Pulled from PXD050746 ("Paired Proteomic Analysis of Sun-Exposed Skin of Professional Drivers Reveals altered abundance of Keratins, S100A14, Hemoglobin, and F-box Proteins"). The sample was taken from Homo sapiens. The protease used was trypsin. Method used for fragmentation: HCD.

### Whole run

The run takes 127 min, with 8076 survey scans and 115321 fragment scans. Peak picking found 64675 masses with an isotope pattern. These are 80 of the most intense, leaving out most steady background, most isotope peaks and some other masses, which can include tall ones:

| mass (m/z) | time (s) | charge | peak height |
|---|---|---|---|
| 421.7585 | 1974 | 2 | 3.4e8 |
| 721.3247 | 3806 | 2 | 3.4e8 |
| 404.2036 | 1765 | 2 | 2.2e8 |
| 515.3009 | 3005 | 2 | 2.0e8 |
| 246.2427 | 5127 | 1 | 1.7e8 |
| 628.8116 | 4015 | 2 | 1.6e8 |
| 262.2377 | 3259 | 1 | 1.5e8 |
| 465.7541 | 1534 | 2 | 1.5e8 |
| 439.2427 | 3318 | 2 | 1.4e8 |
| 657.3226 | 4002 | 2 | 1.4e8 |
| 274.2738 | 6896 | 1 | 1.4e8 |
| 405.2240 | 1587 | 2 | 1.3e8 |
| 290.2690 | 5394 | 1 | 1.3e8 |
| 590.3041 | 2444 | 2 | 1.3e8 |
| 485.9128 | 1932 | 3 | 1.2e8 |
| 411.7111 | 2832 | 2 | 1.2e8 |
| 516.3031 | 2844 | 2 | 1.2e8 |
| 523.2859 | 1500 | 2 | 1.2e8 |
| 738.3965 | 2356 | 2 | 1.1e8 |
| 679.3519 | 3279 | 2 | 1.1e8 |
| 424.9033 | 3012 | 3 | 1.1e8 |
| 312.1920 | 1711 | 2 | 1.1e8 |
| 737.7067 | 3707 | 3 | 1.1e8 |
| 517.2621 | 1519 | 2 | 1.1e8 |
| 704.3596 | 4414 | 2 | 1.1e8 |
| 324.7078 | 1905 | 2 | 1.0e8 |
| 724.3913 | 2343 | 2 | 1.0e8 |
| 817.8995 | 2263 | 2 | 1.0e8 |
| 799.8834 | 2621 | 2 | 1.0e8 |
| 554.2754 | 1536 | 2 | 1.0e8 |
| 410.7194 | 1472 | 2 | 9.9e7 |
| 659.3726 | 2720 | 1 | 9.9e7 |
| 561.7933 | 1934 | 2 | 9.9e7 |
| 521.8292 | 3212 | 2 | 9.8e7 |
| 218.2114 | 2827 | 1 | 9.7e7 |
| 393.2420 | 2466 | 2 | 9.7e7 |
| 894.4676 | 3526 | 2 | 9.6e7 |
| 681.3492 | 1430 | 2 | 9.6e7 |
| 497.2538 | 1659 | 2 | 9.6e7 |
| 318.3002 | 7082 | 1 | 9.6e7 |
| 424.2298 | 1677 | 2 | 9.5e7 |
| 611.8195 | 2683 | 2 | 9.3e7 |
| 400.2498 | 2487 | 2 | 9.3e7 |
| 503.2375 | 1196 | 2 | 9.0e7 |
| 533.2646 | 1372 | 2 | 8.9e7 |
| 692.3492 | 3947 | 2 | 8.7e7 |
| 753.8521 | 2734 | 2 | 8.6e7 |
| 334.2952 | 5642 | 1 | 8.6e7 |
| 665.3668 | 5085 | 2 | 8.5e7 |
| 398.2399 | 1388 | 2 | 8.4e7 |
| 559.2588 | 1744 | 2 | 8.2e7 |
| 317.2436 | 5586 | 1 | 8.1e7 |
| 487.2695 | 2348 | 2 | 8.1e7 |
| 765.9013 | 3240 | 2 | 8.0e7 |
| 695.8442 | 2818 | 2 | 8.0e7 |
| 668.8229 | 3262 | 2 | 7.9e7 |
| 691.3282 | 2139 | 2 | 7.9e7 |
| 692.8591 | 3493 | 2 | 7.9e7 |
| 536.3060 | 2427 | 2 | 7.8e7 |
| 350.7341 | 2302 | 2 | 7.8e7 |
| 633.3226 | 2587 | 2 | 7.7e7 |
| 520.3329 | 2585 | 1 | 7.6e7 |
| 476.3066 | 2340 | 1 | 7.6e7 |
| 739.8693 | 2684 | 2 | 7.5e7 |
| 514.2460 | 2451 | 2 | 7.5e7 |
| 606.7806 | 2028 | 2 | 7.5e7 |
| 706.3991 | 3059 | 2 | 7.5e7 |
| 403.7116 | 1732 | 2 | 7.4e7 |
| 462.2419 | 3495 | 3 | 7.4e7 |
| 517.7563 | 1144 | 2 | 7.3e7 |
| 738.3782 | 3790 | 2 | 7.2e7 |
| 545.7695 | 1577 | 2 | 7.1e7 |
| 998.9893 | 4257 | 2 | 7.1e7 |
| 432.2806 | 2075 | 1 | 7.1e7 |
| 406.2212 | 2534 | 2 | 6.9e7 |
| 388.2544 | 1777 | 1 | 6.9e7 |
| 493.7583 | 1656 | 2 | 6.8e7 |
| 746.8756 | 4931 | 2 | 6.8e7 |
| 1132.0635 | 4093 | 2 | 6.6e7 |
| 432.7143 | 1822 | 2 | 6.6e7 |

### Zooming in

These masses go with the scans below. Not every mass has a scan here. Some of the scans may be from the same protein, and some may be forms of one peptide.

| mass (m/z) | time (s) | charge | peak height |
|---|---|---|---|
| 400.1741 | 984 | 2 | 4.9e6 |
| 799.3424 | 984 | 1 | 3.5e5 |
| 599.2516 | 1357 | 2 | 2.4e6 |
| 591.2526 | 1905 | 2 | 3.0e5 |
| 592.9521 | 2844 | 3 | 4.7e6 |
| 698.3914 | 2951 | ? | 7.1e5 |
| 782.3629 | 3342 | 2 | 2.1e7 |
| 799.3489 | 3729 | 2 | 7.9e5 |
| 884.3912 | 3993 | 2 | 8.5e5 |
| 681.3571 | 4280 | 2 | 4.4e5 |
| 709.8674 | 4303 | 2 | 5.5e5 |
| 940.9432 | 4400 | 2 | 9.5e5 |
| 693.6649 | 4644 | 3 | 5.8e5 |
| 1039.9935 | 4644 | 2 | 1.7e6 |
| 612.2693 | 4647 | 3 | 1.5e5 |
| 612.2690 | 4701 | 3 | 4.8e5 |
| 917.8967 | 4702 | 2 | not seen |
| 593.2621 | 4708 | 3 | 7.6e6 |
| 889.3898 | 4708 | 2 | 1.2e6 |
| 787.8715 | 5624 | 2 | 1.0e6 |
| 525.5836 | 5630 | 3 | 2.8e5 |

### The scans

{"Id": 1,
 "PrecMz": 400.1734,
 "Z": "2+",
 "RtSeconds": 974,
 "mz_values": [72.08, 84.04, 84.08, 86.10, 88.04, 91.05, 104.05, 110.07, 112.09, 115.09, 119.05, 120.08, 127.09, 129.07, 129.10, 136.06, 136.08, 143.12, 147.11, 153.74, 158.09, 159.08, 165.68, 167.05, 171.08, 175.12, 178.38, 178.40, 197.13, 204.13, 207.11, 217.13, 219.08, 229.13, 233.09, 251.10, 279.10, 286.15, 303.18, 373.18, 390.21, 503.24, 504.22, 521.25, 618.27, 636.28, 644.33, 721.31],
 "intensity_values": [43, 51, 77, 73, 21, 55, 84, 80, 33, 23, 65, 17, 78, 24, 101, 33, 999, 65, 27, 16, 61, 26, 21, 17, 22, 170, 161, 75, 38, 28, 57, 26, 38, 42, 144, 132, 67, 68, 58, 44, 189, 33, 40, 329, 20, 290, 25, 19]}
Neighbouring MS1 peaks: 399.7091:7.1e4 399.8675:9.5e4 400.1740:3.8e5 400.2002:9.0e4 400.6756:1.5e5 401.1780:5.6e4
Identified fragments: [(88.04, "imm D"), (104.05, "imm M"), (112.09, "imm R-NH3"), (129.07, "internal GA"), (136.08, "imm Y"), (158.09, "y1-NH3"), (175.12, "y1"), (219.08, "internal MS"), (229.13, "y2-NH3"), (251.10, "a2"), (279.10, "b2"), (286.15, "y3-NH3"), (303.18, "y3"), (373.18, "y4-NH3"), (390.21, "y4"), (503.24, "y5-H2O"), (504.22, "y5-NH3"), (521.25, "y5"), (618.27, "y6-H2O"), (636.28, "y6")]
Suggested sequence: YDMSGAR (firm, 99%)

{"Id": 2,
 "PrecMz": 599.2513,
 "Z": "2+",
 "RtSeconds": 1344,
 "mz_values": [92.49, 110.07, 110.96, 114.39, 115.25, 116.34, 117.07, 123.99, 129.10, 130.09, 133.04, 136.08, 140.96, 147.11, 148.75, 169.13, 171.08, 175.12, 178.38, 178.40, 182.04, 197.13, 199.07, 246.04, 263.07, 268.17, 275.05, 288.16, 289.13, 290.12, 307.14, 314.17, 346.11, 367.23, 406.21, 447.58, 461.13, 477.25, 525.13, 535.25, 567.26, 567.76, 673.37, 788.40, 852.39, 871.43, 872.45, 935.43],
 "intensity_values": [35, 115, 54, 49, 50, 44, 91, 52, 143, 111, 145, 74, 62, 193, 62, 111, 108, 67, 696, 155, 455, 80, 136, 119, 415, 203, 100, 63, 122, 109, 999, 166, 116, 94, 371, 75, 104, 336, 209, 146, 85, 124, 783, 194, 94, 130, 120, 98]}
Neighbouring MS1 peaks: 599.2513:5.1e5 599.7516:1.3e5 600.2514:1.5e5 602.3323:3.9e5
Identified fragments: [(129.10, "y1-H2O"), (130.09, "y1-NH3"), (133.04, "imm C(cam)"), (147.11, "y1"), (169.13, "internal PV-CO"), (197.13, "internal PV"), (199.07, "b2-CH4SO"), (263.07, "b2"), (268.17, "internal PVA"), (289.13, "y2-H2O"), (290.12, "y2-NH3"), (307.14, "y2"), (346.11, "b3-CH4SO"), (367.23, "internal PVAV"), (406.21, "y3"), (461.13, "b4-CH4SO"), (477.25, "y4"), (525.13, "b4"), (673.37, "y6"), (788.40, "y7"), (871.43, "y8-CH4SO"), (935.43, "y8")]
Suggested sequence: DM(+15.99)M(+15.99)DPVAVC(+57.02)K (firm, 99%)

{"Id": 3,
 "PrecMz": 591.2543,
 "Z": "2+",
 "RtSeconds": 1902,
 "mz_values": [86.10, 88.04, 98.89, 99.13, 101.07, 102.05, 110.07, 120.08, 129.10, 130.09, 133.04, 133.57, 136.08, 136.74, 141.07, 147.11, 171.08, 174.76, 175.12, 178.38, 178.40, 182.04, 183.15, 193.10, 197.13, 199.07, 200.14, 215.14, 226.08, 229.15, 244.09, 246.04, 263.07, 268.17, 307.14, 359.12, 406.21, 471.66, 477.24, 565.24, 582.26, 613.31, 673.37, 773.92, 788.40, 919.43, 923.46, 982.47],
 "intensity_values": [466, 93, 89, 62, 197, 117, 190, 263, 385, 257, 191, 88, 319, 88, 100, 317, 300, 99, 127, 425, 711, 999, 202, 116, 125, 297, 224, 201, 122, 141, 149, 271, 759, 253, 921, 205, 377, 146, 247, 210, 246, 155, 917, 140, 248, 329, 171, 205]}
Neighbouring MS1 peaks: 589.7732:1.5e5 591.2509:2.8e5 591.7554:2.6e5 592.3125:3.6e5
Compared with scan 2, the neutral mass is about 15.99 Da lighter. Shared peaks include that scan's b2, y1, y2, y3, y4, y6 and y7.
Identified fragments: [(88.04, "a1"), (129.10, "y1-H2O"), (130.09, "y1-NH3"), (133.04, "imm C(cam)"), (147.11, "y1"), (199.07, "b2-CH4SO"), (263.07, "b2"), (268.17, "internal PVA"), (307.14, "y2"), (406.21, "y3"), (477.24, "y4"), (673.37, "y6"), (788.40, "y7")]
Suggested sequence: DM(+15.99)MDPVAVC(+57.02)K (firm, 99%)

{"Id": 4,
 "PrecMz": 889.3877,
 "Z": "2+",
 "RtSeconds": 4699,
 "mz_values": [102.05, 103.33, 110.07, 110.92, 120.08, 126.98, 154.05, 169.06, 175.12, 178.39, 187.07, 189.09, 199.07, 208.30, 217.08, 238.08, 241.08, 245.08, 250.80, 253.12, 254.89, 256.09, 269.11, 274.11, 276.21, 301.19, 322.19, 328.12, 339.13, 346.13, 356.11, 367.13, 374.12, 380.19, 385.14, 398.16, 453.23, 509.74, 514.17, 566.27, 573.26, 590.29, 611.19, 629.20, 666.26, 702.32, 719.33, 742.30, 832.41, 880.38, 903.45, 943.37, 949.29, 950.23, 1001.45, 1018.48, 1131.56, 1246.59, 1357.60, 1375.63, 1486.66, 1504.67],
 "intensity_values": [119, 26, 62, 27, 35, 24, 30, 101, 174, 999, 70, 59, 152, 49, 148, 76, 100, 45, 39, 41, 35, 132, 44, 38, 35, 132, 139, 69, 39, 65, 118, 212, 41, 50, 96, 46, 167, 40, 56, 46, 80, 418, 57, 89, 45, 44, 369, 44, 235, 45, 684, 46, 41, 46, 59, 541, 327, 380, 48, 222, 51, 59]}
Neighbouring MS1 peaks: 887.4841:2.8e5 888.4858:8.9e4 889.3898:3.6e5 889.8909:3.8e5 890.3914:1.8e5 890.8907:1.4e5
Identified fragments: [(102.05, "a1"), (110.07, "imm H"), (120.08, "imm F"), (169.06, "b2-H2O"), (175.12, "y1"), (187.07, "b2"), (189.09, "internal SE-CO"), (199.07, "internal SE-H2O"), (217.08, "internal SE"), (245.08, "internal ED"), (256.09, "b3-H2O"), (269.11, "internal HM"), (274.11, "b3"), (322.19, "y2"), (328.12, "internal SEE-H2O"), (346.13, "internal SEE"), (356.11, "internal EED-H2O"), (374.12, "internal EED"), (380.19, "internal LEH"), (385.14, "b4-H2O"), (453.23, "y3"), (509.74, "y8++"), (514.17, "b5-H2O"), (573.26, "y4-NH3"), (590.29, "y4"), (629.20, "b6-H2O"), (719.33, "y5"), (742.30, "b7-H2O"), (832.41, "y6"), (880.38, "p-H2O++"), (903.45, "y7"), (1001.45, "y8-NH3"), (1018.48, "y8"), (1131.56, "y9"), (1246.59, "y10"), (1375.63, "y11"), (1486.66, "y12-H2O"), (1504.67, "y12")]
Suggested sequence: EGSEEDLDALEHMFR (firm, 99%)

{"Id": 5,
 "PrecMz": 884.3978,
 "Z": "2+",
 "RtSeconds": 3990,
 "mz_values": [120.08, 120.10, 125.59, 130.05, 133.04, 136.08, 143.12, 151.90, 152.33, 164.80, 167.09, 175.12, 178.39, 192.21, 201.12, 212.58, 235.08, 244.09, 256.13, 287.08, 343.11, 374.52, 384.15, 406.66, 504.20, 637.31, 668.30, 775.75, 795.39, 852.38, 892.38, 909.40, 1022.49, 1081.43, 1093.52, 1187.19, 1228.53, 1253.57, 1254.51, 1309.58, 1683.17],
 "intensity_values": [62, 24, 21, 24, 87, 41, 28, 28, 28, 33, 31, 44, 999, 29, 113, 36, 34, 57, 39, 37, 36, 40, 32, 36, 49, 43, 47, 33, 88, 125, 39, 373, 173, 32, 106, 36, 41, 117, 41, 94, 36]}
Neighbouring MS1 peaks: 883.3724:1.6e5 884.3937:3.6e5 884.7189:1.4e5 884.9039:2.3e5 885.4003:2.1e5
Identified fragments: [(120.08, "imm F"), (133.04, "imm C(cam)"), (143.12, "a2"), (175.12, "y1"), (504.20, "y3-NH3"), (668.30, "y4"), (852.38, "y6"), (892.38, "y7-NH3"), (909.40, "y7"), (1022.49, "y8")]
Suggested sequence: LGTDQC(+57.02)ALGPSFWC(+57.02)R (firm, 99%)

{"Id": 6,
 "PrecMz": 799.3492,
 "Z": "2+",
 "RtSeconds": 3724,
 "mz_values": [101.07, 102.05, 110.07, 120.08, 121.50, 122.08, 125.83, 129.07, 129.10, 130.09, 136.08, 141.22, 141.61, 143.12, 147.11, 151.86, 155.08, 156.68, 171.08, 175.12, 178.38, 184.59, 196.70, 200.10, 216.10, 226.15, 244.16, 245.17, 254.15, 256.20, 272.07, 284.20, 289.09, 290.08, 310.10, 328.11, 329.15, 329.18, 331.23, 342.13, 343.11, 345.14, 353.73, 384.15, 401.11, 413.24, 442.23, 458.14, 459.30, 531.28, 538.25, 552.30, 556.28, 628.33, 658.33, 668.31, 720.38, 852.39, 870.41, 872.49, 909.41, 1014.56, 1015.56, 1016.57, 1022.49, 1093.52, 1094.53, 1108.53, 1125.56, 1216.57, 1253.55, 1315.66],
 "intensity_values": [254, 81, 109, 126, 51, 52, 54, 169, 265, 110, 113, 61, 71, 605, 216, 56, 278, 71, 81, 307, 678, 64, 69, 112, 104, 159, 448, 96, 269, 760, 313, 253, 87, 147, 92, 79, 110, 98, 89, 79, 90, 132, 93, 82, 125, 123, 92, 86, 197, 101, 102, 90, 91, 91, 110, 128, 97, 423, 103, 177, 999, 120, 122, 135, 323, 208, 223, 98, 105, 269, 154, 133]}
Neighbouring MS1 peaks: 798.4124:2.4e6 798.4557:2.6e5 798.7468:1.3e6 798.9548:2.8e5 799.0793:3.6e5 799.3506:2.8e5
Against scan 5, the neutral mass is about 170.10 Da lighter. The peaks in common include scan 5's y1, y6, y7 and y8.
Identified fragments: [(101.07, "imm Q"), (120.08, "imm F"), (175.12, "y1"), (328.11, "b3-NH3"), (345.14, "b3"), (852.39, "y6"), (909.41, "y7"), (1022.49, "y8"), (1093.52, "y9"), (1094.53, "y9 M+1"), (1253.55, "y10")]
Suggested sequence: TDQC(+57.02)ALGPSFWC(+57.02)R (firm, 99%)

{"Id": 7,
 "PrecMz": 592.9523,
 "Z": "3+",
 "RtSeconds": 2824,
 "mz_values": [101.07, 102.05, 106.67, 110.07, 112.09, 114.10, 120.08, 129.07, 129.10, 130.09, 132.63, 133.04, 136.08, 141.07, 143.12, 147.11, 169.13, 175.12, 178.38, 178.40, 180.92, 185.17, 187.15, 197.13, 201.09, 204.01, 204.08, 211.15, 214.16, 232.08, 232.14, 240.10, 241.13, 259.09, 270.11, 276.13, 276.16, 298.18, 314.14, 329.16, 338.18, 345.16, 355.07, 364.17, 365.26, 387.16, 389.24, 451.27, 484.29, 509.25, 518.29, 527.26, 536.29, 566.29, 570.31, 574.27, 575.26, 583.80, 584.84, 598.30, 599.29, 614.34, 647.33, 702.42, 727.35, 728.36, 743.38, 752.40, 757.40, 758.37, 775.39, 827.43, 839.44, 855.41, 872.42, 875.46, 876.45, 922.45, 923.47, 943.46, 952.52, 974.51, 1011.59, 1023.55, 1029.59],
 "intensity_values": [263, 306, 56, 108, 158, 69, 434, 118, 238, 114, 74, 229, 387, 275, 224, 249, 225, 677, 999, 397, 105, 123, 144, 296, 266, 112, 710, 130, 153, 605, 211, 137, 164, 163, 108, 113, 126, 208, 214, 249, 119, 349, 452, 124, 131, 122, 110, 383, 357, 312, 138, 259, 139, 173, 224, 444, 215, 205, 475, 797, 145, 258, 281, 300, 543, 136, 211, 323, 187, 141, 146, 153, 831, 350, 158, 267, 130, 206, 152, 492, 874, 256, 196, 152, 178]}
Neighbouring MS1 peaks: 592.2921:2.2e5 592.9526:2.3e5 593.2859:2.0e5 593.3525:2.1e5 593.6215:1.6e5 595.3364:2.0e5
Identified fragments: [(101.07, "imm Q"), (102.05, "imm E"), (112.09, "imm R-NH3"), (120.08, "imm F"), (129.10, "y1-H2O"), (130.09, "y1-NH3"), (147.11, "y1"), (276.16, "y2"), (329.16, "b2"), (364.17, "b6++"), (389.24, "y3"), (509.25, "b4-H2O"), (518.29, "y4"), (527.26, "b4"), (570.31, "a5"), (598.30, "b5"), (647.33, "y5"), (727.35, "b6"), (758.37, "y6-NH3"), (775.39, "y6"), (855.41, "b7"), (922.45, "y7")]
Suggested sequence: (+57.02)-RDPTAEQFQEELEK (fair, 70%)

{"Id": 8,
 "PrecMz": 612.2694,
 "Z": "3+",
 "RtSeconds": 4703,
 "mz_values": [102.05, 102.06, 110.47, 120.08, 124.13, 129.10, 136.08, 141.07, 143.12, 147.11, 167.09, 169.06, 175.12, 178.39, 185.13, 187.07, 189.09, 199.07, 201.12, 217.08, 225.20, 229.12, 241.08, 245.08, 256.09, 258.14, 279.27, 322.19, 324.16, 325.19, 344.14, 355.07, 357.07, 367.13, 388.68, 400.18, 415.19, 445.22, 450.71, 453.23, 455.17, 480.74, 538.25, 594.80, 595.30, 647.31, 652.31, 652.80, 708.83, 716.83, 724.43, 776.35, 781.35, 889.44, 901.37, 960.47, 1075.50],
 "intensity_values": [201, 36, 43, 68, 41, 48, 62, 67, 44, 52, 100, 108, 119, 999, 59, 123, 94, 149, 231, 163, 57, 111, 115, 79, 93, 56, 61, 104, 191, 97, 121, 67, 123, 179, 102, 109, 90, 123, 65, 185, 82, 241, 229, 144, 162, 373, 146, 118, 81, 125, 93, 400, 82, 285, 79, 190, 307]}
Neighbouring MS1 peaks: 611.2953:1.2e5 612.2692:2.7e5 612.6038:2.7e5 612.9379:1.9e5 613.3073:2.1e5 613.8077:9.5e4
Against scan 4, the neutral mass is about 57.03 Da heavier. Recurring here: scan 4's b2, y1, y2 and y3. Moved by the same mass: that scan's y4 to 647.31, y5 to 776.35, y6 to 889.44, y7 to 960.47, y8 to 1075.50.
Identified fragments: [(102.05, "a1"), (120.08, "imm F"), (169.06, "b2-H2O"), (175.12, "y1"), (187.07, "b2"), (189.09, "internal SE-CO"), (199.07, "internal SE-H2O"), (201.12, "internal DL-CO"), (217.08, "internal SE"), (229.12, "internal DL"), (245.08, "internal ED"), (256.09, "b3-H2O"), (322.19, "y2"), (324.16, "y4++"), (344.14, "internal DLD"), (388.68, "y5++"), (415.19, "internal DLDA"), (445.22, "y6++"), (453.23, "y3"), (455.17, "internal EH(+57.02)M"), (480.74, "y7++"), (538.25, "y8++"), (594.80, "y9++"), (595.30, "y9++ M+1"), (647.31, "y4"), (652.31, "y10++"), (716.83, "y11++"), (776.35, "y5"), (781.35, "y12++"), (889.44, "y6"), (960.47, "y7"), (1075.50, "y8")]
Suggested sequence: EGSEEDLDALEH(+57.02)MFR (good, 90%)

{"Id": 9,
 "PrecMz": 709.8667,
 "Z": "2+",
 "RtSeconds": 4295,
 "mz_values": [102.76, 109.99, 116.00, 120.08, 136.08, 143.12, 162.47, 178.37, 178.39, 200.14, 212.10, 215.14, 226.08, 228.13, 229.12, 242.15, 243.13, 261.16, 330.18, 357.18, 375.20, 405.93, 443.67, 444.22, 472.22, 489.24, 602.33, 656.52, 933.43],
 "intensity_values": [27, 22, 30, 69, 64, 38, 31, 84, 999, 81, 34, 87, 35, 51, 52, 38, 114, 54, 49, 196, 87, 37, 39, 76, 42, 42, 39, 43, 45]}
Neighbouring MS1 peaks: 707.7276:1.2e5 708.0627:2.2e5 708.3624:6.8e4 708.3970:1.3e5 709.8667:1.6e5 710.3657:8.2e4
Identified fragments: [(120.08, "imm F"), (215.14, "a2"), (243.13, "b2"), (261.16, "y2"), (357.18, "b3"), (375.20, "y3"), (472.22, "y4-NH3"), (489.24, "y4"), (602.33, "y5")]
Suggested sequence: LENLFEALNNKN (firm, 99%)

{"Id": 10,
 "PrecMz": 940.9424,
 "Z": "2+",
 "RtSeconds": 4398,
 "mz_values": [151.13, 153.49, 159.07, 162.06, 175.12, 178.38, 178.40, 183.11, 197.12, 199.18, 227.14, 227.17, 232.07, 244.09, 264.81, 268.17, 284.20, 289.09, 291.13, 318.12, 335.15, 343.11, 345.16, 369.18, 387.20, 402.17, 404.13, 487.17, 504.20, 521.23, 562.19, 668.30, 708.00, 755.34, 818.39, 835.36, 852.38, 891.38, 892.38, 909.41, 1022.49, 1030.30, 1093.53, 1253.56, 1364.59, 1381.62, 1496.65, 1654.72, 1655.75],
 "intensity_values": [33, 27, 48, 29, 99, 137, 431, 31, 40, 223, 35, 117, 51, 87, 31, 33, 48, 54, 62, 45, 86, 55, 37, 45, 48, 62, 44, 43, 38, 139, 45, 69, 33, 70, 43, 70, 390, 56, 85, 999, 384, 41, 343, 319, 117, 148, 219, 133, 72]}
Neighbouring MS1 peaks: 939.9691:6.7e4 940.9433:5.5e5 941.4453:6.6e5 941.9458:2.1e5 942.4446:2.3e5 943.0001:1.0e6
Relative to scan 5, the neutral mass is about 113.09 Da heavier. The peaks in common include that scan's y1, y4, y6, y7 and y8.
Identified fragments: [(175.12, "y1"), (199.18, "a2"), (227.17, "b2"), (232.07, "internal C(+57.02)A"), (244.09, "internal DQ"), (268.17, "internal LGP"), (284.20, "b3"), (318.12, "y2-NH3"), (335.15, "y2"), (345.16, "internal C(+57.02)AL"), (402.17, "internal GTDQ"), (504.20, "y3-NH3"), (521.23, "y3"), (668.30, "y4"), (835.36, "y6-NH3"), (852.38, "y6"), (891.38, "y7-H2O"), (892.38, "y7-NH3"), (909.41, "y7"), (1022.49, "y8"), (1093.53, "y9"), (1253.56, "y10"), (1364.59, "y11-NH3"), (1381.62, "y11"), (1496.65, "y12"), (1654.72, "y14")]
Suggested sequence: LLGTDQC(+57.02)ALGPSFWC(+57.02)R (firm, 99%)

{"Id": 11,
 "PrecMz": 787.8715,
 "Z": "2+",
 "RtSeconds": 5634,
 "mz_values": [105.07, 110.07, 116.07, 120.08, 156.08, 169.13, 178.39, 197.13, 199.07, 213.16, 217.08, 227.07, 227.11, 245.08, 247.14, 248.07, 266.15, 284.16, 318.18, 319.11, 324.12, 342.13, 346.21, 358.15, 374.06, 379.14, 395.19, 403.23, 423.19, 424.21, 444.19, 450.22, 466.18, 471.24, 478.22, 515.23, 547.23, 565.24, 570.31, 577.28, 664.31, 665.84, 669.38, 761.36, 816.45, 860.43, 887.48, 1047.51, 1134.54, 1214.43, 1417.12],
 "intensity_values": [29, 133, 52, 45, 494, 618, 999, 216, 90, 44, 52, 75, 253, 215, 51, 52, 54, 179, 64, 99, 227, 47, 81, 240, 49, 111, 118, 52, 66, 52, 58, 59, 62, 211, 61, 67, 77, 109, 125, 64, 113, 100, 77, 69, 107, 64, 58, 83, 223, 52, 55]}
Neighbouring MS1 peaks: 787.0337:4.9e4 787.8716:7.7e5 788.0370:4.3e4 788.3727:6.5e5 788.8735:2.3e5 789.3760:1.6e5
Identified fragments: [(110.07, "imm H"), (120.08, "imm F"), (156.08, "y1"), (169.13, "internal PV-CO"), (197.13, "internal PV"), (217.08, "a2"), (227.07, "b2-H2O"), (227.11, "y2"), (245.08, "b2"), (247.14, "internal FV"), (248.07, "internal SC(+57.02)"), (266.15, "internal PVS-H2O"), (284.16, "internal PVS"), (318.18, "internal AFV"), (319.11, "internal SC(+57.02)A"), (324.12, "b3-H2O"), (342.13, "b3"), (346.21, "internal FVV"), (358.15, "y3"), (379.14, "internal C(+57.02)AF"), (423.19, "b4-H2O"), (444.19, "internal PVSC(+57.02)"), (466.18, "internal SC(+57.02)AF"), (471.24, "y4"), (515.23, "internal PVSC(+57.02)A"), (570.31, "y5"), (665.84, "y12++"), (669.38, "y6"), (816.45, "y7"), (887.48, "y8"), (1047.51, "y9"), (1134.54, "y10")]
Suggested sequence: EDPVSC(+57.02)AFVVLMAH (firm, 99%)

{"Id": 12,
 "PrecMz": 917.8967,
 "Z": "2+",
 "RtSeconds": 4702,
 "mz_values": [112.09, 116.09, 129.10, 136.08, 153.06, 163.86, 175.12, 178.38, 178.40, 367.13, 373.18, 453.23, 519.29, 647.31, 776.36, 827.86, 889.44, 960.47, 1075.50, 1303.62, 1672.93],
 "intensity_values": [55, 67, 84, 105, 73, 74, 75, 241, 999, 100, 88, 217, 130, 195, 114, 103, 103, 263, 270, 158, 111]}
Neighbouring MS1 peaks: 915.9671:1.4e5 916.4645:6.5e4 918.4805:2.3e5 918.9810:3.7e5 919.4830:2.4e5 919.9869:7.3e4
Same neutral mass as scan 8, in a different charge state and at about the same time. Shared peaks include that scan's y1, y3, y4, y5, y6, y7 and y8.
Identified fragments: [(175.12, "y1"), (453.23, "y3"), (647.31, "y4"), (776.36, "y5"), (889.44, "y6"), (960.47, "y7"), (1075.50, "y8"), (1303.62, "y10")]
Suggested sequence: EGSEEDLDALEH(+57.02)MFR (fair, 75%)

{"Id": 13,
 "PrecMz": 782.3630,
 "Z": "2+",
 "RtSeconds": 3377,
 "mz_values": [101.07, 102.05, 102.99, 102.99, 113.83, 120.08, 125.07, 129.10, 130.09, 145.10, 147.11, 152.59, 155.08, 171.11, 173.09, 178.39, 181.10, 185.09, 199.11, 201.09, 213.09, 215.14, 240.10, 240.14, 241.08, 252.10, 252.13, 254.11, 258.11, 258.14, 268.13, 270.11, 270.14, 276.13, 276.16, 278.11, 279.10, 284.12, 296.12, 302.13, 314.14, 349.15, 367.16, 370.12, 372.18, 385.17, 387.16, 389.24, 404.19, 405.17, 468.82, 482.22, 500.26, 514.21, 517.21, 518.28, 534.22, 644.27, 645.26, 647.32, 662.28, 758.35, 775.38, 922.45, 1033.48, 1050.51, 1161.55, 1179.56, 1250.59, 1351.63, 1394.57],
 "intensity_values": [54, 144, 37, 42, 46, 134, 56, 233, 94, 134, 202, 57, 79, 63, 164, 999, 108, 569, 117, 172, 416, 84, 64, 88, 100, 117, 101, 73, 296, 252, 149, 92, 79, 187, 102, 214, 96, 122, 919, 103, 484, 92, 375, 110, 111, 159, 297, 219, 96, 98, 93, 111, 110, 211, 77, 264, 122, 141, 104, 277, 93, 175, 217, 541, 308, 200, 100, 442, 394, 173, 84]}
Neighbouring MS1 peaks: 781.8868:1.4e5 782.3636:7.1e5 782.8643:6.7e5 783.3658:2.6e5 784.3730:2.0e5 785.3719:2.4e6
Identified fragments: [(101.07, "imm Q"), (102.05, "imm E"), (120.08, "imm F"), (129.10, "y1-H2O"), (130.09, "y1-NH3"), (145.10, "internal TA-CO"), (147.11, "y1"), (155.08, "internal TA-H2O"), (171.11, "internal PT-CO"), (173.09, "internal TA"), (181.10, "internal PT-H2O"), (185.09, "a2"), (199.11, "internal PT"), (201.09, "internal AE"), (213.09, "b2"), (240.10, "internal EQ-H2O"), (258.11, "internal EQ"), (258.14, "y2-H2O"), (270.14, "internal PTA"), (276.13, "internal QF"), (276.16, "y2"), (284.12, "internal TAE-H2O"), (296.12, "b3-H2O"), (302.13, "internal TAE"), (314.14, "b3"), (367.16, "b4-H2O"), (372.18, "internal EEL"), (385.17, "b4"), (389.24, "y3"), (404.19, "internal QFQ"), (405.17, "internal EQF"), (514.21, "b5"), (518.28, "y4"), (534.22, "internal FQEE"), (647.32, "y5"), (758.35, "y6-NH3"), (775.38, "y6"), (922.45, "y7"), (1033.48, "y8-NH3"), (1050.51, "y8"), (1161.55, "y9-H2O"), (1179.56, "y9"), (1250.59, "y10"), (1351.63, "y11")]
Suggested sequence: DPTAEQFQEELEK (firm, 99%)

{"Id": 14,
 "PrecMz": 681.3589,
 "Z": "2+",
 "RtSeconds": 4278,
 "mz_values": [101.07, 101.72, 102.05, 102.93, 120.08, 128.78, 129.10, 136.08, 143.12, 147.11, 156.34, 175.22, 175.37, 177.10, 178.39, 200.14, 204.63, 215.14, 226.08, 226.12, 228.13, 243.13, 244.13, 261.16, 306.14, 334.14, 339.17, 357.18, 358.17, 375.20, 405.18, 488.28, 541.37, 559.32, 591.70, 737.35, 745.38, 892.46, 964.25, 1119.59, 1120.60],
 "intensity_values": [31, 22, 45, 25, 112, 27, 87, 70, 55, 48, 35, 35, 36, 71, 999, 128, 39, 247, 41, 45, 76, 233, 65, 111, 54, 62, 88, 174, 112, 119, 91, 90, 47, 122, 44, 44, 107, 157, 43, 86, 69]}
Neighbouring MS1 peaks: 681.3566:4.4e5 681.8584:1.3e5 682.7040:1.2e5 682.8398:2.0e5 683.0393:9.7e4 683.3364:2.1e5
Identified fragments: [(102.05, "imm E"), (120.08, "imm F"), (129.10, "y1-H2O"), (147.11, "y1"), (200.14, "internal NL-CO"), (215.14, "a2"), (228.13, "internal NL"), (243.13, "b2"), (244.13, "y2-NH3"), (261.16, "y2"), (306.14, "internal FE(+57.02)-CO"), (334.14, "internal FE(+57.02)"), (339.17, "b3-H2O"), (357.18, "b3"), (358.17, "y3-NH3"), (375.20, "y3"), (405.18, "internal FE(+57.02)A"), (488.28, "y4"), (559.32, "y5"), (745.38, "y6"), (892.46, "y7"), (1119.59, "y9")]
Suggested sequence: LENLFE(+57.02)ALNNK (good, 90%)

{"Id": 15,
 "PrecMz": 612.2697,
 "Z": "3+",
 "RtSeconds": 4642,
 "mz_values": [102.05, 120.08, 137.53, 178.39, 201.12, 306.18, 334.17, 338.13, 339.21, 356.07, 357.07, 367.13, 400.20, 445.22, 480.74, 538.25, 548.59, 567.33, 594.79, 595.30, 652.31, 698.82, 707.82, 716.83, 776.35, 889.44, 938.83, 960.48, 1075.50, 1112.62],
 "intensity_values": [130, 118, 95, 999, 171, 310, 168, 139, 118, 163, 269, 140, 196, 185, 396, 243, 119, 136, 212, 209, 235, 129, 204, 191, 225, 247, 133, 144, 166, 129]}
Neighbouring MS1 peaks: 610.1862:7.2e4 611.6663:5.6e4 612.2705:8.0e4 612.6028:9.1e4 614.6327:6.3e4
The same precursor as scan 8. The peaks in common include that scan's y6++, y7, y7++, y8, y8++, y9++, y10++ and y11++.
Identified fragments: [(102.05, "a1"), (120.08, "imm F"), (445.22, "y6++"), (480.74, "y7++"), (538.25, "y8++"), (594.79, "y9++"), (652.31, "y10++"), (707.82, "y11-H2O++"), (716.83, "y11++"), (776.35, "y5"), (889.44, "y6"), (960.48, "y7"), (1075.50, "y8")]
Suggested sequence: EGSEEDLDALEH(+57.02)MFR (tentative, 50%) or EGSEEDLDALE(+57.02)HMFR (speculative, 10%) or EGSEEDLDALEHM(+57.02)FR (speculative, 10%)
The doubt is over which residue is modified.

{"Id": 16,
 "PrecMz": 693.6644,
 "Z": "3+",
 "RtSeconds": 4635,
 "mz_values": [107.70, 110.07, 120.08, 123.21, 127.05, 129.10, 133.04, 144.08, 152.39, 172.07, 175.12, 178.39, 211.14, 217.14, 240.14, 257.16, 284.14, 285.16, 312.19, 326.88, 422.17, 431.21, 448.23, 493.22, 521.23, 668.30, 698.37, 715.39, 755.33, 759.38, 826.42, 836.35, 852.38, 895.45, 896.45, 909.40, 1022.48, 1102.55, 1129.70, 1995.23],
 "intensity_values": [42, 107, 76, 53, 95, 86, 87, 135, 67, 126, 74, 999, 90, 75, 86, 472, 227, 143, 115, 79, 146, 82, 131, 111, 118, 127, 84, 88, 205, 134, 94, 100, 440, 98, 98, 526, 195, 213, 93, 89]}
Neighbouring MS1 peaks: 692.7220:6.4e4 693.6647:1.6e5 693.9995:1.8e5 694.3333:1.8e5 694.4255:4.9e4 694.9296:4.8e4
Compared with scan 10, this peptide measures about 198.10 Da heavier. The peaks in common include that scan's y1, y3, y4, y6, y7 and y8.
Identified fragments: [(120.08, "imm F"), (133.04, "imm C(cam)"), (175.12, "y1"), (312.19, "b3"), (521.23, "y3"), (668.30, "y4"), (698.37, "b7"), (755.33, "y5"), (826.42, "b8"), (852.38, "y6"), (909.40, "y7"), (1022.48, "y8")]
Suggested sequence: TPLLGTDQC(+57.02)ALGPSFWC(+57.02)R (firm, 99%)

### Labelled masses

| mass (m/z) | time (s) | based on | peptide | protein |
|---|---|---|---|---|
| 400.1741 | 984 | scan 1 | YDMSGAR | CASP14 |
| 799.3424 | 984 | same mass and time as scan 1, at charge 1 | YDMSGAR | CASP14 |
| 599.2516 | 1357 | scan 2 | DM(+15.99)M(+15.99)DPVAVC(+57.02)K | PSAPL1 |
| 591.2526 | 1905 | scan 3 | DM(+15.99)MDPVAVC(+57.02)K | PSAPL1 |
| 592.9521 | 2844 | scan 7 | (+57.02)-RDPTAEQFQEELEK (uncertain) | CASP14, if the peptide is right |
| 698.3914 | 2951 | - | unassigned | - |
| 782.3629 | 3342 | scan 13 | DPTAEQFQEELEK | CASP14 |
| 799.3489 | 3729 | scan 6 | TDQC(+57.02)ALGPSFWC(+57.02)R | PSAPL1 |
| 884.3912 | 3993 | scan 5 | LGTDQC(+57.02)ALGPSFWC(+57.02)R | PSAPL1 |
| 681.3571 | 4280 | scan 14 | LENLFE(+57.02)ALNNK | CASP14 |
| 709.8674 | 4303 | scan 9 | LENLFEALNNKN | CASP14 |
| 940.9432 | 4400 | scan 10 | LLGTDQC(+57.02)ALGPSFWC(+57.02)R | PSAPL1 |
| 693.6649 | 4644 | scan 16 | TPLLGTDQC(+57.02)ALGPSFWC(+57.02)R | PSAPL1 |
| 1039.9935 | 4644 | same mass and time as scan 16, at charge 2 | TPLLGTDQC(+57.02)ALGPSFWC(+57.02)R | PSAPL1 |
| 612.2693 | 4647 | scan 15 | EGSEEDLDALEH(+57.02)MFR (uncertain) | CASP14, if the peptide is right |
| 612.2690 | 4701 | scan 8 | EGSEEDLDALEH(+57.02)MFR | CASP14 |
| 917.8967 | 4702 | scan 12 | EGSEEDLDALEH(+57.02)MFR (uncertain) | CASP14, if the peptide is right |
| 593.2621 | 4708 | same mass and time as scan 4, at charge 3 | EGSEEDLDALEHMFR | CASP14 |
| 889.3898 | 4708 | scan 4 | EGSEEDLDALEHMFR | CASP14 |
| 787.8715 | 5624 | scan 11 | EDPVSC(+57.02)AFVVLMAH | CASP14 |
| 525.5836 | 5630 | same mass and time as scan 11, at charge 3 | EDPVSC(+57.02)AFVVLMAH | CASP14 |

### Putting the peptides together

- Scans 1, 4, 8, 9, 11, 13 and 14: 6 peptides of Caspase-14 (CASP14, P31944). These scans cover residues 12-18, 30-44, 55-67, 76-89 and 105-116 of its 242 residues. Scans 7, 12 and 15 may belong here too.
- Scans 2, 3, 5, 6, 10 and 16: 5 peptides of Proactivator polypeptide-like 1 (PSAPL1, Q6NUJ1). These scans cover residues 455-464 and 474-491 of its 521 residues.